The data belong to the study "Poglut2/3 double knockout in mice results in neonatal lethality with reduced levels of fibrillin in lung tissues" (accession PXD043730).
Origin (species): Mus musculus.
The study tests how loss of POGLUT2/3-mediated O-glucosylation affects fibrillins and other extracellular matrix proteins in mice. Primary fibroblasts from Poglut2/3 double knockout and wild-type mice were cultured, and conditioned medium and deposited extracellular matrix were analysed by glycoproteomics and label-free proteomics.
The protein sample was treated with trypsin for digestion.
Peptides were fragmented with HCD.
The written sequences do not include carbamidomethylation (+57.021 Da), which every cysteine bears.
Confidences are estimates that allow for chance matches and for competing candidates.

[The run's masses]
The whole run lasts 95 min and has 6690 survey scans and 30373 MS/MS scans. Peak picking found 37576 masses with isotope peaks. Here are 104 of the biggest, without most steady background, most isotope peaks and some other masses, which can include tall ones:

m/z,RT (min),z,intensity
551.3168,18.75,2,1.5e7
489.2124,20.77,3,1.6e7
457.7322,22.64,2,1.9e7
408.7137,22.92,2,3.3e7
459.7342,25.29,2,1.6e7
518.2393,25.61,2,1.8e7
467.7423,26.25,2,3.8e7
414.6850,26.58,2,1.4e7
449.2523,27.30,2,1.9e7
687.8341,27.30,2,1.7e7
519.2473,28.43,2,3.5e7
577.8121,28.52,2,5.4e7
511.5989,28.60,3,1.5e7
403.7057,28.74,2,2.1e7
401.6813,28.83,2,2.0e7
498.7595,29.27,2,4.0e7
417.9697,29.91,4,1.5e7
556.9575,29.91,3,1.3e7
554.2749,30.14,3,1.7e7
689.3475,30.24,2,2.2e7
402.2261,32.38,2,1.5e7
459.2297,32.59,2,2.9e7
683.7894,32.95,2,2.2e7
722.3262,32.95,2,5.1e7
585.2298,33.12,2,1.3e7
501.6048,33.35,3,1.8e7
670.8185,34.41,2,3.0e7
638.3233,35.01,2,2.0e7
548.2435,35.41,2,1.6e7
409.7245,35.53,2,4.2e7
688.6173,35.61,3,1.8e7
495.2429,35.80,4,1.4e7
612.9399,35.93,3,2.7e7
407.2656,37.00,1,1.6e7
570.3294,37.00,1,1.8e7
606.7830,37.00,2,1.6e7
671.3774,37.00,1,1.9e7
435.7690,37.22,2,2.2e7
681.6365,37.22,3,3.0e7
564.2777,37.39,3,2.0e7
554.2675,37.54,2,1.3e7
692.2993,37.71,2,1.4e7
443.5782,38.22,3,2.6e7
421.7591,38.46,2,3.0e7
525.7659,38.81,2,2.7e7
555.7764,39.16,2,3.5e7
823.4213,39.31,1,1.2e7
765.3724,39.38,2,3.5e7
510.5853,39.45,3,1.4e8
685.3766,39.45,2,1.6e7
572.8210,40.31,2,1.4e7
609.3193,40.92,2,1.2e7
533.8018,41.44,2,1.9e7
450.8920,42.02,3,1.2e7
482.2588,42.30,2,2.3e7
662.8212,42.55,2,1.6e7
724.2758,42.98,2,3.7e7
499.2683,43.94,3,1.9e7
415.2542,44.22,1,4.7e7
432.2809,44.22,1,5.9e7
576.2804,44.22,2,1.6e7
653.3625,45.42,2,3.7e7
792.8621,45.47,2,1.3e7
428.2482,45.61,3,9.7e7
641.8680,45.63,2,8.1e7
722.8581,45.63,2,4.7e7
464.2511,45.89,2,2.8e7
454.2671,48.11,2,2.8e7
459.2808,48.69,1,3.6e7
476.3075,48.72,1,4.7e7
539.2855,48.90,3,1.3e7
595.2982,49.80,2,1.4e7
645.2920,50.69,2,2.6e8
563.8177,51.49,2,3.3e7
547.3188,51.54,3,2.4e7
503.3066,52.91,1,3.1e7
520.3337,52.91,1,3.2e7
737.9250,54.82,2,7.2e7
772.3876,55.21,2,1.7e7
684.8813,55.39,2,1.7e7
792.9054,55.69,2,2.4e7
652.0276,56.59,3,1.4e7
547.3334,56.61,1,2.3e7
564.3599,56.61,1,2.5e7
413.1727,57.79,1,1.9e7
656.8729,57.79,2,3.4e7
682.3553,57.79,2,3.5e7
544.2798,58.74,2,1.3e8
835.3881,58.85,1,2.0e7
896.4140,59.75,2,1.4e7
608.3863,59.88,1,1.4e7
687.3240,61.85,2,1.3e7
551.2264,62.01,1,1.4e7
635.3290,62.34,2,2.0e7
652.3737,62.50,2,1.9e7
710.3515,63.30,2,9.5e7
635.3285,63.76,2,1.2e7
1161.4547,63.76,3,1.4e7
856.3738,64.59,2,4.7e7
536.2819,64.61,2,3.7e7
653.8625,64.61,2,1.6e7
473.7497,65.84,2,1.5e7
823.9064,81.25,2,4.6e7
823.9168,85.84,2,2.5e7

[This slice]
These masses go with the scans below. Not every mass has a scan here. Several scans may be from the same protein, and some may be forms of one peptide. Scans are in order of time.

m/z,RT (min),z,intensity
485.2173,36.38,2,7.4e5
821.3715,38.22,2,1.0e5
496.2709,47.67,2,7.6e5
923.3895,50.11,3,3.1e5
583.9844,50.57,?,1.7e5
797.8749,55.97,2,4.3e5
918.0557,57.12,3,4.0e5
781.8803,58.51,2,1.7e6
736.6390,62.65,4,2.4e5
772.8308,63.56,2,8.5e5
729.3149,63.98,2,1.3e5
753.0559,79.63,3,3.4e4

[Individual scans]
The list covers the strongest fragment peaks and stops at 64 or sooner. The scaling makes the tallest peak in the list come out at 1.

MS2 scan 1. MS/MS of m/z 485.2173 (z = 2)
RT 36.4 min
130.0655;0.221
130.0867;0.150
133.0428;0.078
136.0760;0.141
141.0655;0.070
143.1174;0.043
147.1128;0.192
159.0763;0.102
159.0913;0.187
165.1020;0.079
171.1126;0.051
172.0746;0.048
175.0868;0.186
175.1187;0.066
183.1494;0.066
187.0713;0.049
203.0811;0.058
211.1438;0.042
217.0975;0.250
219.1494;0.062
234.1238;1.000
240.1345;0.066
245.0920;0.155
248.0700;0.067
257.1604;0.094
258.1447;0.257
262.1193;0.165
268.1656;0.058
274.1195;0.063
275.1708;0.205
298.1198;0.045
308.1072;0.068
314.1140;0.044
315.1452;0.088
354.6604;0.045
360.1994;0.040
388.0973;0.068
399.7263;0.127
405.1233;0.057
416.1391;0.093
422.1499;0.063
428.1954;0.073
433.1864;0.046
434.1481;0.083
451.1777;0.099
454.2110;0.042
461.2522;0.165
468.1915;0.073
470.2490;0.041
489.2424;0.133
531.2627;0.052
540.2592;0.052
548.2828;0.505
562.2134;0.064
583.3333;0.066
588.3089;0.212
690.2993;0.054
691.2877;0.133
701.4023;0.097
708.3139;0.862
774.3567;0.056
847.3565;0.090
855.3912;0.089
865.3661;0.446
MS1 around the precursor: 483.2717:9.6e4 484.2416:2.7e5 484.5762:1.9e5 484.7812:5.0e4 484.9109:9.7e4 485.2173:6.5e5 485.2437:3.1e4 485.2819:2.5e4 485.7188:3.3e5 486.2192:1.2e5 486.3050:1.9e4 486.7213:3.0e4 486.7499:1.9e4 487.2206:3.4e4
Peak identities:
130.0867  y1-NH3
133.0428  immonium C(cam)
147.1128  y1
159.0913  immonium W
234.1238  a2
245.0920  b2-NH3
248.0700  int(CS)
257.1604  y2-H2O
258.1447  y2-NH3
262.1193  b2
274.1195  int(SW)
275.1708  y2
308.1072  int(FC)
315.1452  int(WQ)
354.6604  y5++
405.1233  b3-NH3
416.1391  int(CSW-H2O)
422.1499  b3
428.1954  y6++
434.1481  int(CSW)
461.2522  y3
548.2828  y4
690.2993  y5-H2O
691.2877  y5-NH3
708.3139  y5
Rank 1: NFCSWQK
Assignment confidence: 0.99
Source protein: A disintegrin and metalloproteinase with thrombospondin motifs 1 (Adamts1, P97857)

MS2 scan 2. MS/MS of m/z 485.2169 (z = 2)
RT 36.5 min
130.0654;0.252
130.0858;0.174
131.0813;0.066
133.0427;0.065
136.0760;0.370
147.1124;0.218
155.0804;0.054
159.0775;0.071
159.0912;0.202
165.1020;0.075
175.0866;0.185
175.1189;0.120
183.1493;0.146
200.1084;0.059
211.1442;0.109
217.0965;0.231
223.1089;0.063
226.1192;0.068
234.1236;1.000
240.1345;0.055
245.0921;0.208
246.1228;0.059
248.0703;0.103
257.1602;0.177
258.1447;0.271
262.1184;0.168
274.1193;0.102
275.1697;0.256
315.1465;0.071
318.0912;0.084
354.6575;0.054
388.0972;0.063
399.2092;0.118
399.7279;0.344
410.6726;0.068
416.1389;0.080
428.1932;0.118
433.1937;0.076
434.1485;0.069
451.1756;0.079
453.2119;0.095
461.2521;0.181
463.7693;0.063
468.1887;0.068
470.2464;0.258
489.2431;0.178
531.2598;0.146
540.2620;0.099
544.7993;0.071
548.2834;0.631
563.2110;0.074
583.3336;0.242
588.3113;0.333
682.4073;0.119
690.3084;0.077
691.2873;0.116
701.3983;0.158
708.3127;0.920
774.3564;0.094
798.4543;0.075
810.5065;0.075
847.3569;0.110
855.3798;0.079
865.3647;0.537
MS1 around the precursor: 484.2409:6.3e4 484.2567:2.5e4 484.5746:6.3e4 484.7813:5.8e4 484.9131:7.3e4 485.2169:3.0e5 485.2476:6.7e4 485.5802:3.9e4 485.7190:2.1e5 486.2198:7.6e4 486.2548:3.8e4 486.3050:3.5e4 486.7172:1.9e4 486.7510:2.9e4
The same precursor as scan 1 and at about the same time. The peaks in common include that scan's b2, y1, y2, y3, y4, y5, y5++ and y6++.
Peak identities:
130.0858  y1-NH3
133.0427  immonium C(cam)
147.1124  y1
159.0912  immonium W
234.1236  a2
245.0921  b2-NH3
246.1228  int(SW-CO)
248.0703  int(CS)
257.1602  y2-H2O
258.1447  y2-NH3
262.1184  b2
274.1193  int(SW)
275.1697  y2
315.1465  int(WQ)
354.6575  y5++
416.1389  int(CSW-H2O)
428.1932  y6++
434.1485  int(CSW)
461.2521  y3
531.2598  y4-NH3
548.2834  y4
690.3084  y5-H2O
691.2873  y5-NH3
708.3127  y5
855.3798  y6
Rank 1: NFCSWQK
Assignment confidence: 0.99
Source protein: A disintegrin and metalloproteinase with thrombospondin motifs 1 (Adamts1, P97857)

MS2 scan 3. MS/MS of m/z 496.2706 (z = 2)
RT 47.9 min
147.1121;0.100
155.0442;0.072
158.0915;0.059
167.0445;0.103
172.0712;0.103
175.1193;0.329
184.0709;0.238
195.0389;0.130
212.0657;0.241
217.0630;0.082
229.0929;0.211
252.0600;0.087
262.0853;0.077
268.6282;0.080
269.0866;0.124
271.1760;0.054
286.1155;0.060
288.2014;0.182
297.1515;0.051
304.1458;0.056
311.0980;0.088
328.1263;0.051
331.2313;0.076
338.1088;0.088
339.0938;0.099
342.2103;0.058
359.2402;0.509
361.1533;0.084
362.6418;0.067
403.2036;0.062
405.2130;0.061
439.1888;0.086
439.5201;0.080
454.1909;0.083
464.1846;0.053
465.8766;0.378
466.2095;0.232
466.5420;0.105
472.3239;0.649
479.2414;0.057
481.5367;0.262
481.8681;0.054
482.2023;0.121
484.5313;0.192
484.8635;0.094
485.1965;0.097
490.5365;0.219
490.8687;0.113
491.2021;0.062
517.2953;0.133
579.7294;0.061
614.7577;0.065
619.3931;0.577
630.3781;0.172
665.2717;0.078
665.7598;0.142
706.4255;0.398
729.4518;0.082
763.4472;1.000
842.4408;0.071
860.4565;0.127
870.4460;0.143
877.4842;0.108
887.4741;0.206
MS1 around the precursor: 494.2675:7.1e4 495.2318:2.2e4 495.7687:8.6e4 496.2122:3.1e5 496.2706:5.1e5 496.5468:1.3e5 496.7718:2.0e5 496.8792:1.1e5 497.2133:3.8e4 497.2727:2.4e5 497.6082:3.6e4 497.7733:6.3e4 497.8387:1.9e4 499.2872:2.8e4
Peak identities:
158.0915  y1-NH3
172.0712  int(NG)
175.1193  y1
212.0657  b2-NH3
229.0929  b2
269.0866  b3-NH3
271.1760  y2-NH3
286.1155  b3
288.2014  y2
342.2103  y3-NH3
359.2402  y3
405.2130  int(GSFL)
472.3239  y4
619.3931  y5
706.4255  y6
763.4472  y7
860.4565  y8-NH3
877.4842  y8
Rank 1: NNGSFLAIR
Assignment confidence: 0.99
Source protein: A disintegrin and metalloproteinase with thrombospondin motifs 1 (Adamts1, P97857)
Probable second peptide in the scan: M(ox)NVLADALK, charge 2, m/z 495.77; its peaks: y1 147.1121, b2 262.0853, y3 331.2313, b3 361.1533, y5 517.2953, y6 630.3781, y7 729.4518

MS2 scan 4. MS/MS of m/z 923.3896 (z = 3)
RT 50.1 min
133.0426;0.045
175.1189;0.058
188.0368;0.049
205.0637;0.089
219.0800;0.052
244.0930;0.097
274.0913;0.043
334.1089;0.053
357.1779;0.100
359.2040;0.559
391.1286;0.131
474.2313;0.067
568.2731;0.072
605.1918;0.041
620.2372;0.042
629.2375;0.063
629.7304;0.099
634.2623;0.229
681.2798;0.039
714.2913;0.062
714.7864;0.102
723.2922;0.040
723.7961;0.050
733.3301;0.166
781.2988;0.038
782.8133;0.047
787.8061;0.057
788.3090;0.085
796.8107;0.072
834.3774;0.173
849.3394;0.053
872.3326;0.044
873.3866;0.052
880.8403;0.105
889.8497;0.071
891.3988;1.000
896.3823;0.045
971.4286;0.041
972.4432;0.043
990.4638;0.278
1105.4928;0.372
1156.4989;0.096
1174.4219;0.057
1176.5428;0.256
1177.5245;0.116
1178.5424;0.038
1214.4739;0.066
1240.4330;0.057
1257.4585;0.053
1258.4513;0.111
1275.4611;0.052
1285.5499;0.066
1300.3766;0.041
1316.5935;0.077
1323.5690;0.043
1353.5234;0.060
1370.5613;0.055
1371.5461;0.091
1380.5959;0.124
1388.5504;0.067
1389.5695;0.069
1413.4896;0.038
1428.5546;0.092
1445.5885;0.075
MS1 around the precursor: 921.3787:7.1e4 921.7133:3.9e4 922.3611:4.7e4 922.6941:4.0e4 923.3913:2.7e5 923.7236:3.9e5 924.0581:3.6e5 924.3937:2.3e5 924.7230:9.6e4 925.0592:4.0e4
Peak identities:
133.0426  immonium C(cam)
175.1189  y1
205.0637  int(GM(ox))
219.0800  int(M(ox)A)
244.0930  b2
334.1089  int(M(ox)AD)
357.1779  b3
359.2040  y3
391.1286  int(GM(ox)AD)
474.2313  y4
629.2375  b11-H2O++
629.7304  b11-NH3++
634.2623  y5
714.2913  b13-H2O++
714.7864  b13-NH3++
723.2922  b13++
723.7961  b13++ isotope
733.3301  y6
781.2988  b7-NH3
787.8061  b14-H2O++
788.3090  b14-H2O++ isotope
796.8107  b14++
834.3774  y7
873.3866  y8-H2O
880.8403  b16-H2O++
889.8497  b16++
891.3988  y8
990.4638  y9
1105.4928  y10
1174.4219  b10
1176.5428  y11
1257.4585  b11-H2O
1258.4513  b11-NH3
1316.5935  y13-CH4SO
1323.5690  y12
1380.5959  y13
1388.5504  b12
1428.5546  b13-NH3
1445.5885  b13
Rank 1: QDLCGSHTCDTLGM(ox)ADVGTVCDPSR
Assignment confidence: 0.99
Source protein: A disintegrin and metalloproteinase with thrombospondin motifs 1 (Adamts1, P97857)

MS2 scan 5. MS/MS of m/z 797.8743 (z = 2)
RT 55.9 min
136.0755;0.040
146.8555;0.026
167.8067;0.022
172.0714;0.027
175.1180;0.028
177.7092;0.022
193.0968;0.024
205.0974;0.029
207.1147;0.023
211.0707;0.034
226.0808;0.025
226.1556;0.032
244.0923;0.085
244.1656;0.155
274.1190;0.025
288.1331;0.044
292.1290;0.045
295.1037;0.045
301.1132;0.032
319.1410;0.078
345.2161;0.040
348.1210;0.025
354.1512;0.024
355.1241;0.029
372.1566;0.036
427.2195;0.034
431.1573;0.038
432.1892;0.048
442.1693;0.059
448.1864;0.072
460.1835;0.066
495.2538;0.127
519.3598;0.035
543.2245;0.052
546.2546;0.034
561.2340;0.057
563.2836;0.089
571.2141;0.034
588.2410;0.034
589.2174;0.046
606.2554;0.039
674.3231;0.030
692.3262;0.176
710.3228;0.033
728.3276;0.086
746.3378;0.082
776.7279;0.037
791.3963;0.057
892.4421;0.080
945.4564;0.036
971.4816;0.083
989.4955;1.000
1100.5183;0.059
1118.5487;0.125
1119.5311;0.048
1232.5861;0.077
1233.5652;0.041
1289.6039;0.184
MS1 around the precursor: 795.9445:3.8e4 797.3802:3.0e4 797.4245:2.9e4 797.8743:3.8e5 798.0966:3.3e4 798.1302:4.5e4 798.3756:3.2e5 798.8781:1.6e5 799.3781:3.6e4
Peak identities:
172.0714  int(GN)
205.0974  int(FG)
226.0808  int(NE-H2O)
226.1556  y2-H2O
244.0923  int(NE)
244.1656  y2
274.1190  int(SFG-H2O)
288.1331  b3-H2O
292.1290  int(SFG)
301.1132  int(GNE)
319.1410  int(FGN)
345.2161  y3
348.1210  int(EW(diox))
427.2195  int(EPTV)
448.1864  int(FGNE)
460.1835  b5-NH3
495.2538  y8++
546.2546  y4-NH3
563.2836  y4
588.2410  b6-H2O
606.2554  b6
674.3231  y5-H2O
692.3262  y5
710.3228  y12-NH3++
746.3378  int(PTVEW(diox)T)
791.3963  y6
892.4421  y7
971.4816  y8-H2O
989.4955  y8
1100.5183  y9-H2O
1118.5487  y9
1232.5861  y10
1289.6039  y11
Rank 1: ASFGNEPTVEW(diox)TPK
Assignment confidence: 0.90
Source protein: A disintegrin and metalloproteinase with thrombospondin motifs 1 (Adamts1, P97857)

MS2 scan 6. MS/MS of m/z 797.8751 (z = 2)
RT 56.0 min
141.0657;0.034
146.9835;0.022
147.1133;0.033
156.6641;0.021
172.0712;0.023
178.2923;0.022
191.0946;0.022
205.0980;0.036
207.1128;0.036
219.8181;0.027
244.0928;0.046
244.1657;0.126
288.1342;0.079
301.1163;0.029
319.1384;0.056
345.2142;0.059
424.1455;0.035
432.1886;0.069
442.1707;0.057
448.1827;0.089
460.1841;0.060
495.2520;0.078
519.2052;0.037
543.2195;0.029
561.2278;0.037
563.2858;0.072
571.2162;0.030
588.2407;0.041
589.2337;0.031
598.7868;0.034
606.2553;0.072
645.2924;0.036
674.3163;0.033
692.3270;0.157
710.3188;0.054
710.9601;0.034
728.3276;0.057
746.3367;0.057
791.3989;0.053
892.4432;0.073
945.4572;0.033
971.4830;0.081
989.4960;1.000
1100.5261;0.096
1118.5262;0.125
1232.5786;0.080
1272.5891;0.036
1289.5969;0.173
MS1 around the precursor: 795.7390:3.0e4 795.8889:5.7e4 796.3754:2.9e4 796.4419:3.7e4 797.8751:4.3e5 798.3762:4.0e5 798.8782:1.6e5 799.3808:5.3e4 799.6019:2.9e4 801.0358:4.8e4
Same precursor as scan 5 and at about the same time. Recurring here: that scan's y5, y6, y7, y8, y8++, y9, y10 and y11.
Peak identities:
141.0657  b2-H2O
147.1133  y1
172.0712  int(GN)
205.0980  int(FG)
244.0928  int(NE)
244.1657  y2
288.1342  b3-H2O
301.1163  int(GNE)
319.1384  int(FGN)
345.2142  y3
448.1827  int(FGNE)
460.1841  b5-NH3
495.2520  y8++
563.2858  y4
588.2407  b6-H2O
589.2337  b6-NH3
606.2553  b6
645.2924  int(PTVEW(diox))
674.3163  y5-H2O
692.3270  y5
710.3188  y12-NH3++
746.3367  int(PTVEW(diox)T)
791.3989  y6
892.4432  y7
971.4830  y8-H2O
989.4960  y8
1100.5261  y9-H2O
1118.5262  y9
1232.5786  y10
1272.5891  y11-NH3
1289.5969  y11
Rank 1: ASFGNEPTVEW(diox)TPK
Assignment confidence: 0.90
Source protein: A disintegrin and metalloproteinase with thrombospondin motifs 1 (Adamts1, P97857)

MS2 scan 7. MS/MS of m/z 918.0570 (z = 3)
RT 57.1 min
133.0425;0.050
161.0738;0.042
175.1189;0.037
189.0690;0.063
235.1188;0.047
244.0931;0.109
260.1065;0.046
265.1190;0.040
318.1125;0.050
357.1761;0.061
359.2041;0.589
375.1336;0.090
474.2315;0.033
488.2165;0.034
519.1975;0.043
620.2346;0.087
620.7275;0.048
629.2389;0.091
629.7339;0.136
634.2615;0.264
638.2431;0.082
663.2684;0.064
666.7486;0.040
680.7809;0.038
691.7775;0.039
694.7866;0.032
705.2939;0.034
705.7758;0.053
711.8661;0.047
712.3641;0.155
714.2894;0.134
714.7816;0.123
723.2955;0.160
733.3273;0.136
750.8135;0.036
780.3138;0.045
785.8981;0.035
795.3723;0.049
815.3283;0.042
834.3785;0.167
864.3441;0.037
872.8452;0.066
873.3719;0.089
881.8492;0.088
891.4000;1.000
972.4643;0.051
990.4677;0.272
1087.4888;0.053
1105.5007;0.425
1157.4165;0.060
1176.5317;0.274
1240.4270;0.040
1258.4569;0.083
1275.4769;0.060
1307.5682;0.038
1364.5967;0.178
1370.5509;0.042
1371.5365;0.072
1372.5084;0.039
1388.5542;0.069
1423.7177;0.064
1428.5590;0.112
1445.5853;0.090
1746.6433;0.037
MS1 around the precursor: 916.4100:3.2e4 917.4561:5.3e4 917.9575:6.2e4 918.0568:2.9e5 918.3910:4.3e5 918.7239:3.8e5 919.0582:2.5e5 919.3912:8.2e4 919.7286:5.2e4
Compared with scan 4, this peptide measures about 16.00 Da lighter. Shared peaks include scan 4's y4, y5, y6, y7, y8, y9, y10 and y11. Moved by the same mass, divided by the ion's charge: that scan's b16++ to 881.8492, y12 to 1307.5682, y13 to 1364.5967.
Peak identities:
133.0425  immonium C(cam)
161.0738  int(GM-CO)
175.1189  y1
189.0690  int(GM)
244.0931  b2
260.1065  int(VC)
318.1125  int(MAD)
357.1761  b3
359.2041  y3
375.1336  int(VCD)
474.2315  y4
629.2389  b11-H2O++
629.7339  b11-NH3++
634.2615  y5
638.2431  b11++
694.7866  b12++
714.2894  b13-H2O++
714.7816  b13-NH3++
723.2955  b13++
733.3273  y6
780.3138  b7-H2O
815.3283  b15-H2O++
834.3785  y7
872.8452  b16-H2O++
881.8492  b16++
891.4000  y8
972.4643  y9-H2O
990.4677  y9
1087.4888  y10-H2O
1105.5007  y10
1176.5317  y11
1258.4569  b11-NH3
1275.4769  b11
1307.5682  y12
1364.5967  y13
1370.5509  b12-H2O
1371.5365  b12-NH3
1388.5542  b12
1428.5590  b13-NH3
1445.5853  b13
Rank 1: QDLCGSHTCDTLGMADVGTVCDPSR
Assignment confidence: 0.99
Source protein: A disintegrin and metalloproteinase with thrombospondin motifs 1 (Adamts1, P97857)

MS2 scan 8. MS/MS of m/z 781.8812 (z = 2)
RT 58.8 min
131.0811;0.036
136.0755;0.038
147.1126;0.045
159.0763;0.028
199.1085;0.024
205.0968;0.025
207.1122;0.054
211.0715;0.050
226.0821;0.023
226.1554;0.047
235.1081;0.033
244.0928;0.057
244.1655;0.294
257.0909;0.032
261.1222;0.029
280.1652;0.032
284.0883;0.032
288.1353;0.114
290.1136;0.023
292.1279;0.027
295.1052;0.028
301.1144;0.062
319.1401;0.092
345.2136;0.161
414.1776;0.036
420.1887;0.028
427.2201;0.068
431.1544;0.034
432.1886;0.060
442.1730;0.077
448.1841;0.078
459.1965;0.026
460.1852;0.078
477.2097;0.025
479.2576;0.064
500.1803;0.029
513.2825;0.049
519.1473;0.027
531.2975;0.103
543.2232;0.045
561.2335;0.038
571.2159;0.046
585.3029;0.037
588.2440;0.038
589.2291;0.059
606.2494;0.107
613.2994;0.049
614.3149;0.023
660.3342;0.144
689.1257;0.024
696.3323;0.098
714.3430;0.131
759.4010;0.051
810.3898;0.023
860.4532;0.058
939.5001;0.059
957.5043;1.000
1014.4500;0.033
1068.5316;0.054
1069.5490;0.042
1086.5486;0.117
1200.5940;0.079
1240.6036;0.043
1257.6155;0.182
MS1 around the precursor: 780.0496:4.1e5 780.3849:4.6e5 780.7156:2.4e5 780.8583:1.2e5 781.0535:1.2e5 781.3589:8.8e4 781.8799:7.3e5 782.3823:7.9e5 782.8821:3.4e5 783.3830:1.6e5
Compared with scan 5, this peptide measures about 31.99 Da lighter. Shared peaks include that scan's b6, y2 and y3. Shifted by that mass: scan 5's y4 to 531.2975, y5 to 660.3342, y6 to 759.4010, y7 to 860.4532, y8 to 957.5043.
Peak identities:
131.0811  a2
147.1126  y1
159.0763  b2
199.1085  int(PT)
205.0968  int(FG)
207.1122  int(SF-CO)
226.0821  int(NE-H2O)
226.1554  y2-H2O
235.1081  int(SF)
244.0928  int(NE)
244.1655  y2
288.1353  b3-H2O
292.1279  int(SFG)
301.1144  int(GNE)
319.1401  int(FGN)
345.2136  y3
427.2201  int(EPTV)
448.1841  int(FGNE)
459.1965  b5-H2O
460.1852  b5-NH3
477.2097  b5
479.2576  y8++
513.2825  y4-H2O
531.2975  y4
588.2440  b6-H2O
589.2291  b6-NH3
606.2494  b6
613.2994  int(PTVEW)
660.3342  y5
714.3430  int(PTVEWT)
759.4010  y6
860.4532  y7
939.5001  y8-H2O
957.5043  y8
1014.4500  b10-H2O
1068.5316  y9-H2O
1086.5486  y9
1200.5940  y10
1240.6036  y11-NH3
1257.6155  y11
Rank 1: ASFGNEPTVEWTPK
Assignment confidence: 0.99
Source protein: A disintegrin and metalloproteinase with thrombospondin motifs 1 (Adamts1, P97857)

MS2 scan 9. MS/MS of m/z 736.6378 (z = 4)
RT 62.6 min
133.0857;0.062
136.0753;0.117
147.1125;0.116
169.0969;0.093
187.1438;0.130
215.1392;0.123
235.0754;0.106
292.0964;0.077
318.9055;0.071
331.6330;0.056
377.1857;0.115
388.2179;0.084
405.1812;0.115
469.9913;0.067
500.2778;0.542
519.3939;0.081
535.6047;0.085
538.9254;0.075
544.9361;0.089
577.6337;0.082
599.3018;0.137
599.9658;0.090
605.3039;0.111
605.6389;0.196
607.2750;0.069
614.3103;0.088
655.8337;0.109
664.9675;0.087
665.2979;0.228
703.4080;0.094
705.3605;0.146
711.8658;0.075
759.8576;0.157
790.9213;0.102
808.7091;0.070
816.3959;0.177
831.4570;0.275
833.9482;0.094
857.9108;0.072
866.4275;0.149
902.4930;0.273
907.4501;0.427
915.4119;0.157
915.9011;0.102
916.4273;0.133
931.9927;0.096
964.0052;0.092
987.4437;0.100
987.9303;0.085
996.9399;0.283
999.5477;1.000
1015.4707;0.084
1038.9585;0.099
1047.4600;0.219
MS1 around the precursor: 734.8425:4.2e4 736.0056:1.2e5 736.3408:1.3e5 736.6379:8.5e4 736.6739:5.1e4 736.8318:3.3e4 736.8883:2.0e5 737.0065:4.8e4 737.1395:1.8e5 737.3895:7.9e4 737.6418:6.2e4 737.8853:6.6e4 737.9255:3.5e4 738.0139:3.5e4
Peak identities:
136.0753  immonium Y
147.1125  y1
169.0969  int(PA)
187.1438  int(TI-CO)
215.1392  int(TI)
235.0754  b2
292.0964  b3
377.1857  a4
405.1812  b4
500.2778  y10++
759.8576  b14++
816.3959  b15++
831.4570  y8
902.4930  y9
907.4501  b17-H2O++
999.5477  y10
Rank 1: M(ox)SGIVTSTRPGYHDIVTIPAGATNIEVK
Assignment confidence: 0.90
Source protein: A disintegrin and metalloproteinase with thrombospondin motifs 1 (Adamts1, P97857)

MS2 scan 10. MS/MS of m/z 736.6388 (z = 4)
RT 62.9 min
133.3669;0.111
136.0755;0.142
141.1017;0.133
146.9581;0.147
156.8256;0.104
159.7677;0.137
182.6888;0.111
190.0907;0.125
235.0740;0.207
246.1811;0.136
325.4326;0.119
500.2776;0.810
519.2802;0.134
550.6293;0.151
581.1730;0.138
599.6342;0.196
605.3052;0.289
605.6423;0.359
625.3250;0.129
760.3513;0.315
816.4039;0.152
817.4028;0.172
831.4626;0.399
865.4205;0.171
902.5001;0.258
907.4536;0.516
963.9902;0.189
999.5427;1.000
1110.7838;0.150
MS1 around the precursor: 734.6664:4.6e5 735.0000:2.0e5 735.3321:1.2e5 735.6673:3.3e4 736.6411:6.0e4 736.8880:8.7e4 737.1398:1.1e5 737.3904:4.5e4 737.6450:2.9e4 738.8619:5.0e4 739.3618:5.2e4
Same precursor as scan 9 and at about the same time. The peaks in common include that scan's b2, b15++, y8, y9, y10 and y10++.
Peak identities:
136.0755  immonium Y
235.0740  b2
246.1811  y2
500.2776  y10++
605.3052  b6
816.4039  b15++
831.4626  y8
902.5001  y9
907.4536  b17-H2O++
963.9902  b18-H2O++
999.5427  y10
Rank 1: M(ox)SGIVTSTRPGYHDIVTIPAGATNIEVK
Assignment confidence: 0.90
Source protein: A disintegrin and metalloproteinase with thrombospondin motifs 1 (Adamts1, P97857)

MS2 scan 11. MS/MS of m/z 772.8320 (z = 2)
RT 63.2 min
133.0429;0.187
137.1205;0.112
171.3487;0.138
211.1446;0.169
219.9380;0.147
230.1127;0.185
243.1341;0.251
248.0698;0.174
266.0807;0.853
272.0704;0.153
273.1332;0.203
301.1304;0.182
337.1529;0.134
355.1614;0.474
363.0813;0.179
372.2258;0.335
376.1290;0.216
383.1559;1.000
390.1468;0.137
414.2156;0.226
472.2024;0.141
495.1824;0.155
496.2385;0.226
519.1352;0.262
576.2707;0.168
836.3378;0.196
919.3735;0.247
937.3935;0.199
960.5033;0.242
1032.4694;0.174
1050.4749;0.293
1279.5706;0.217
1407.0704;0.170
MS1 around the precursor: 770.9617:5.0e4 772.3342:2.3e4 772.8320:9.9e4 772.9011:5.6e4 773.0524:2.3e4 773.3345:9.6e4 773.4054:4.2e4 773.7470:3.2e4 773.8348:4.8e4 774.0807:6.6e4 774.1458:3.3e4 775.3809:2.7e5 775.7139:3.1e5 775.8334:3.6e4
Peak identities:
133.0429  immonium C(cam)
230.1127  int(TQ)
248.0698  y2-H2O
266.0807  y2
273.1332  a2
301.1304  b2
376.1290  y3-H2O
390.1468  int(TQC)
414.2156  b3
495.1824  y4
576.2707  b9++
836.3378  b6
919.3735  b7-H2O
937.3935  b7
1032.4694  b8-H2O
1050.4749  b8
1279.5706  b10
Rank 1: HYIDFCTLTQCS
Assignment confidence: 0.99
Source protein: A disintegrin and metalloproteinase with thrombospondin motifs 1 (Adamts1, P97857)

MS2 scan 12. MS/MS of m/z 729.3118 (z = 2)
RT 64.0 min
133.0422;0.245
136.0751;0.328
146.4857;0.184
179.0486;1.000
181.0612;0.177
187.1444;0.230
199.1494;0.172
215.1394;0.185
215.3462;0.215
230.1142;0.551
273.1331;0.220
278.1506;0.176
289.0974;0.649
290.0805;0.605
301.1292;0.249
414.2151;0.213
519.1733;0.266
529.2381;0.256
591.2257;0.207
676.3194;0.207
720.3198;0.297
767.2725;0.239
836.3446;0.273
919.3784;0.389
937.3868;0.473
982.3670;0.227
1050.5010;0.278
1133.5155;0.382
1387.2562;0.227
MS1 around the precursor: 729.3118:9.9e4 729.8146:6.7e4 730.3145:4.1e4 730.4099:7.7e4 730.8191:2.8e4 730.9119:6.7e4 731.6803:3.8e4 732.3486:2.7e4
Compared with scan 11, the neutral mass is about 87.04 Da lighter. The peaks in common include scan 11's b2, b3, b6 and b7.
Peak identities:
133.0422  immonium C(cam)
136.0751  immonium Y
179.0486  y1
187.1444  int(TL-CO)
215.1394  int(TL)
230.1142  int(TQ)
273.1331  a2
289.0974  y2-H2O
290.0805  y2-NH3
301.1292  b2
414.2151  b3
529.2381  b4
676.3194  b5
720.3198  precursor-H2O++
836.3446  b6
919.3784  b7-H2O
937.3868  b7
1133.5155  b9-H2O
Rank 1: HYIDFCTLTQC
Assignment confidence: 0.99
Source protein: A disintegrin and metalloproteinase with thrombospondin motifs 1 (Adamts1, P97857)

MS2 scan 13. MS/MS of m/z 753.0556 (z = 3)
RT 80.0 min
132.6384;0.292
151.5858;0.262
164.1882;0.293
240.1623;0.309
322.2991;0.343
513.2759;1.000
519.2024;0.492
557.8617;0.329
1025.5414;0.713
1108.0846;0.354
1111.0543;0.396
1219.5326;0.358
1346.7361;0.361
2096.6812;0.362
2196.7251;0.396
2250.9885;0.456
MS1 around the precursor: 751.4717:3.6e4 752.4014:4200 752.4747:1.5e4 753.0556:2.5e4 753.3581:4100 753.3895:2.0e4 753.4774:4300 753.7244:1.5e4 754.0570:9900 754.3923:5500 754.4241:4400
Peak identities: none made
Rank 1: unknown

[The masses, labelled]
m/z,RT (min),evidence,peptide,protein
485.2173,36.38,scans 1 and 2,NFCSWQK,Adamts1
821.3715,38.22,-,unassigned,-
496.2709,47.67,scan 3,NNGSFLAIR,Adamts1
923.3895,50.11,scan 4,QDLCGSHTCDTLGM(ox)ADVGTVCDPSR,Adamts1
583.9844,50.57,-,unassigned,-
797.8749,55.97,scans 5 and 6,ASFGNEPTVEW(diox)TPK,Adamts1
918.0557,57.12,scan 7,QDLCGSHTCDTLGMADVGTVCDPSR,Adamts1
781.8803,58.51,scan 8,ASFGNEPTVEWTPK,Adamts1
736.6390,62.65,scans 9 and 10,M(ox)SGIVTSTRPGYHDIVTIPAGATNIEVK,Adamts1
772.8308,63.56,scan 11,HYIDFCTLTQCS,Adamts1
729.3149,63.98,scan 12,HYIDFCTLTQC,Adamts1
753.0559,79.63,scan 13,unassigned,-

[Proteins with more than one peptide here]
- Scans 1, 2, 3, 4, 5, 6, 7, 8, 9, 10, 11 and 12: 7 peptides of A disintegrin and metalloproteinase with thrombospondin motifs 1 (Adamts1, P97857). These scans cover residues 332-338, 360-384, 636-649, 728-755, 764-772 and 957-968 of its 968 residues.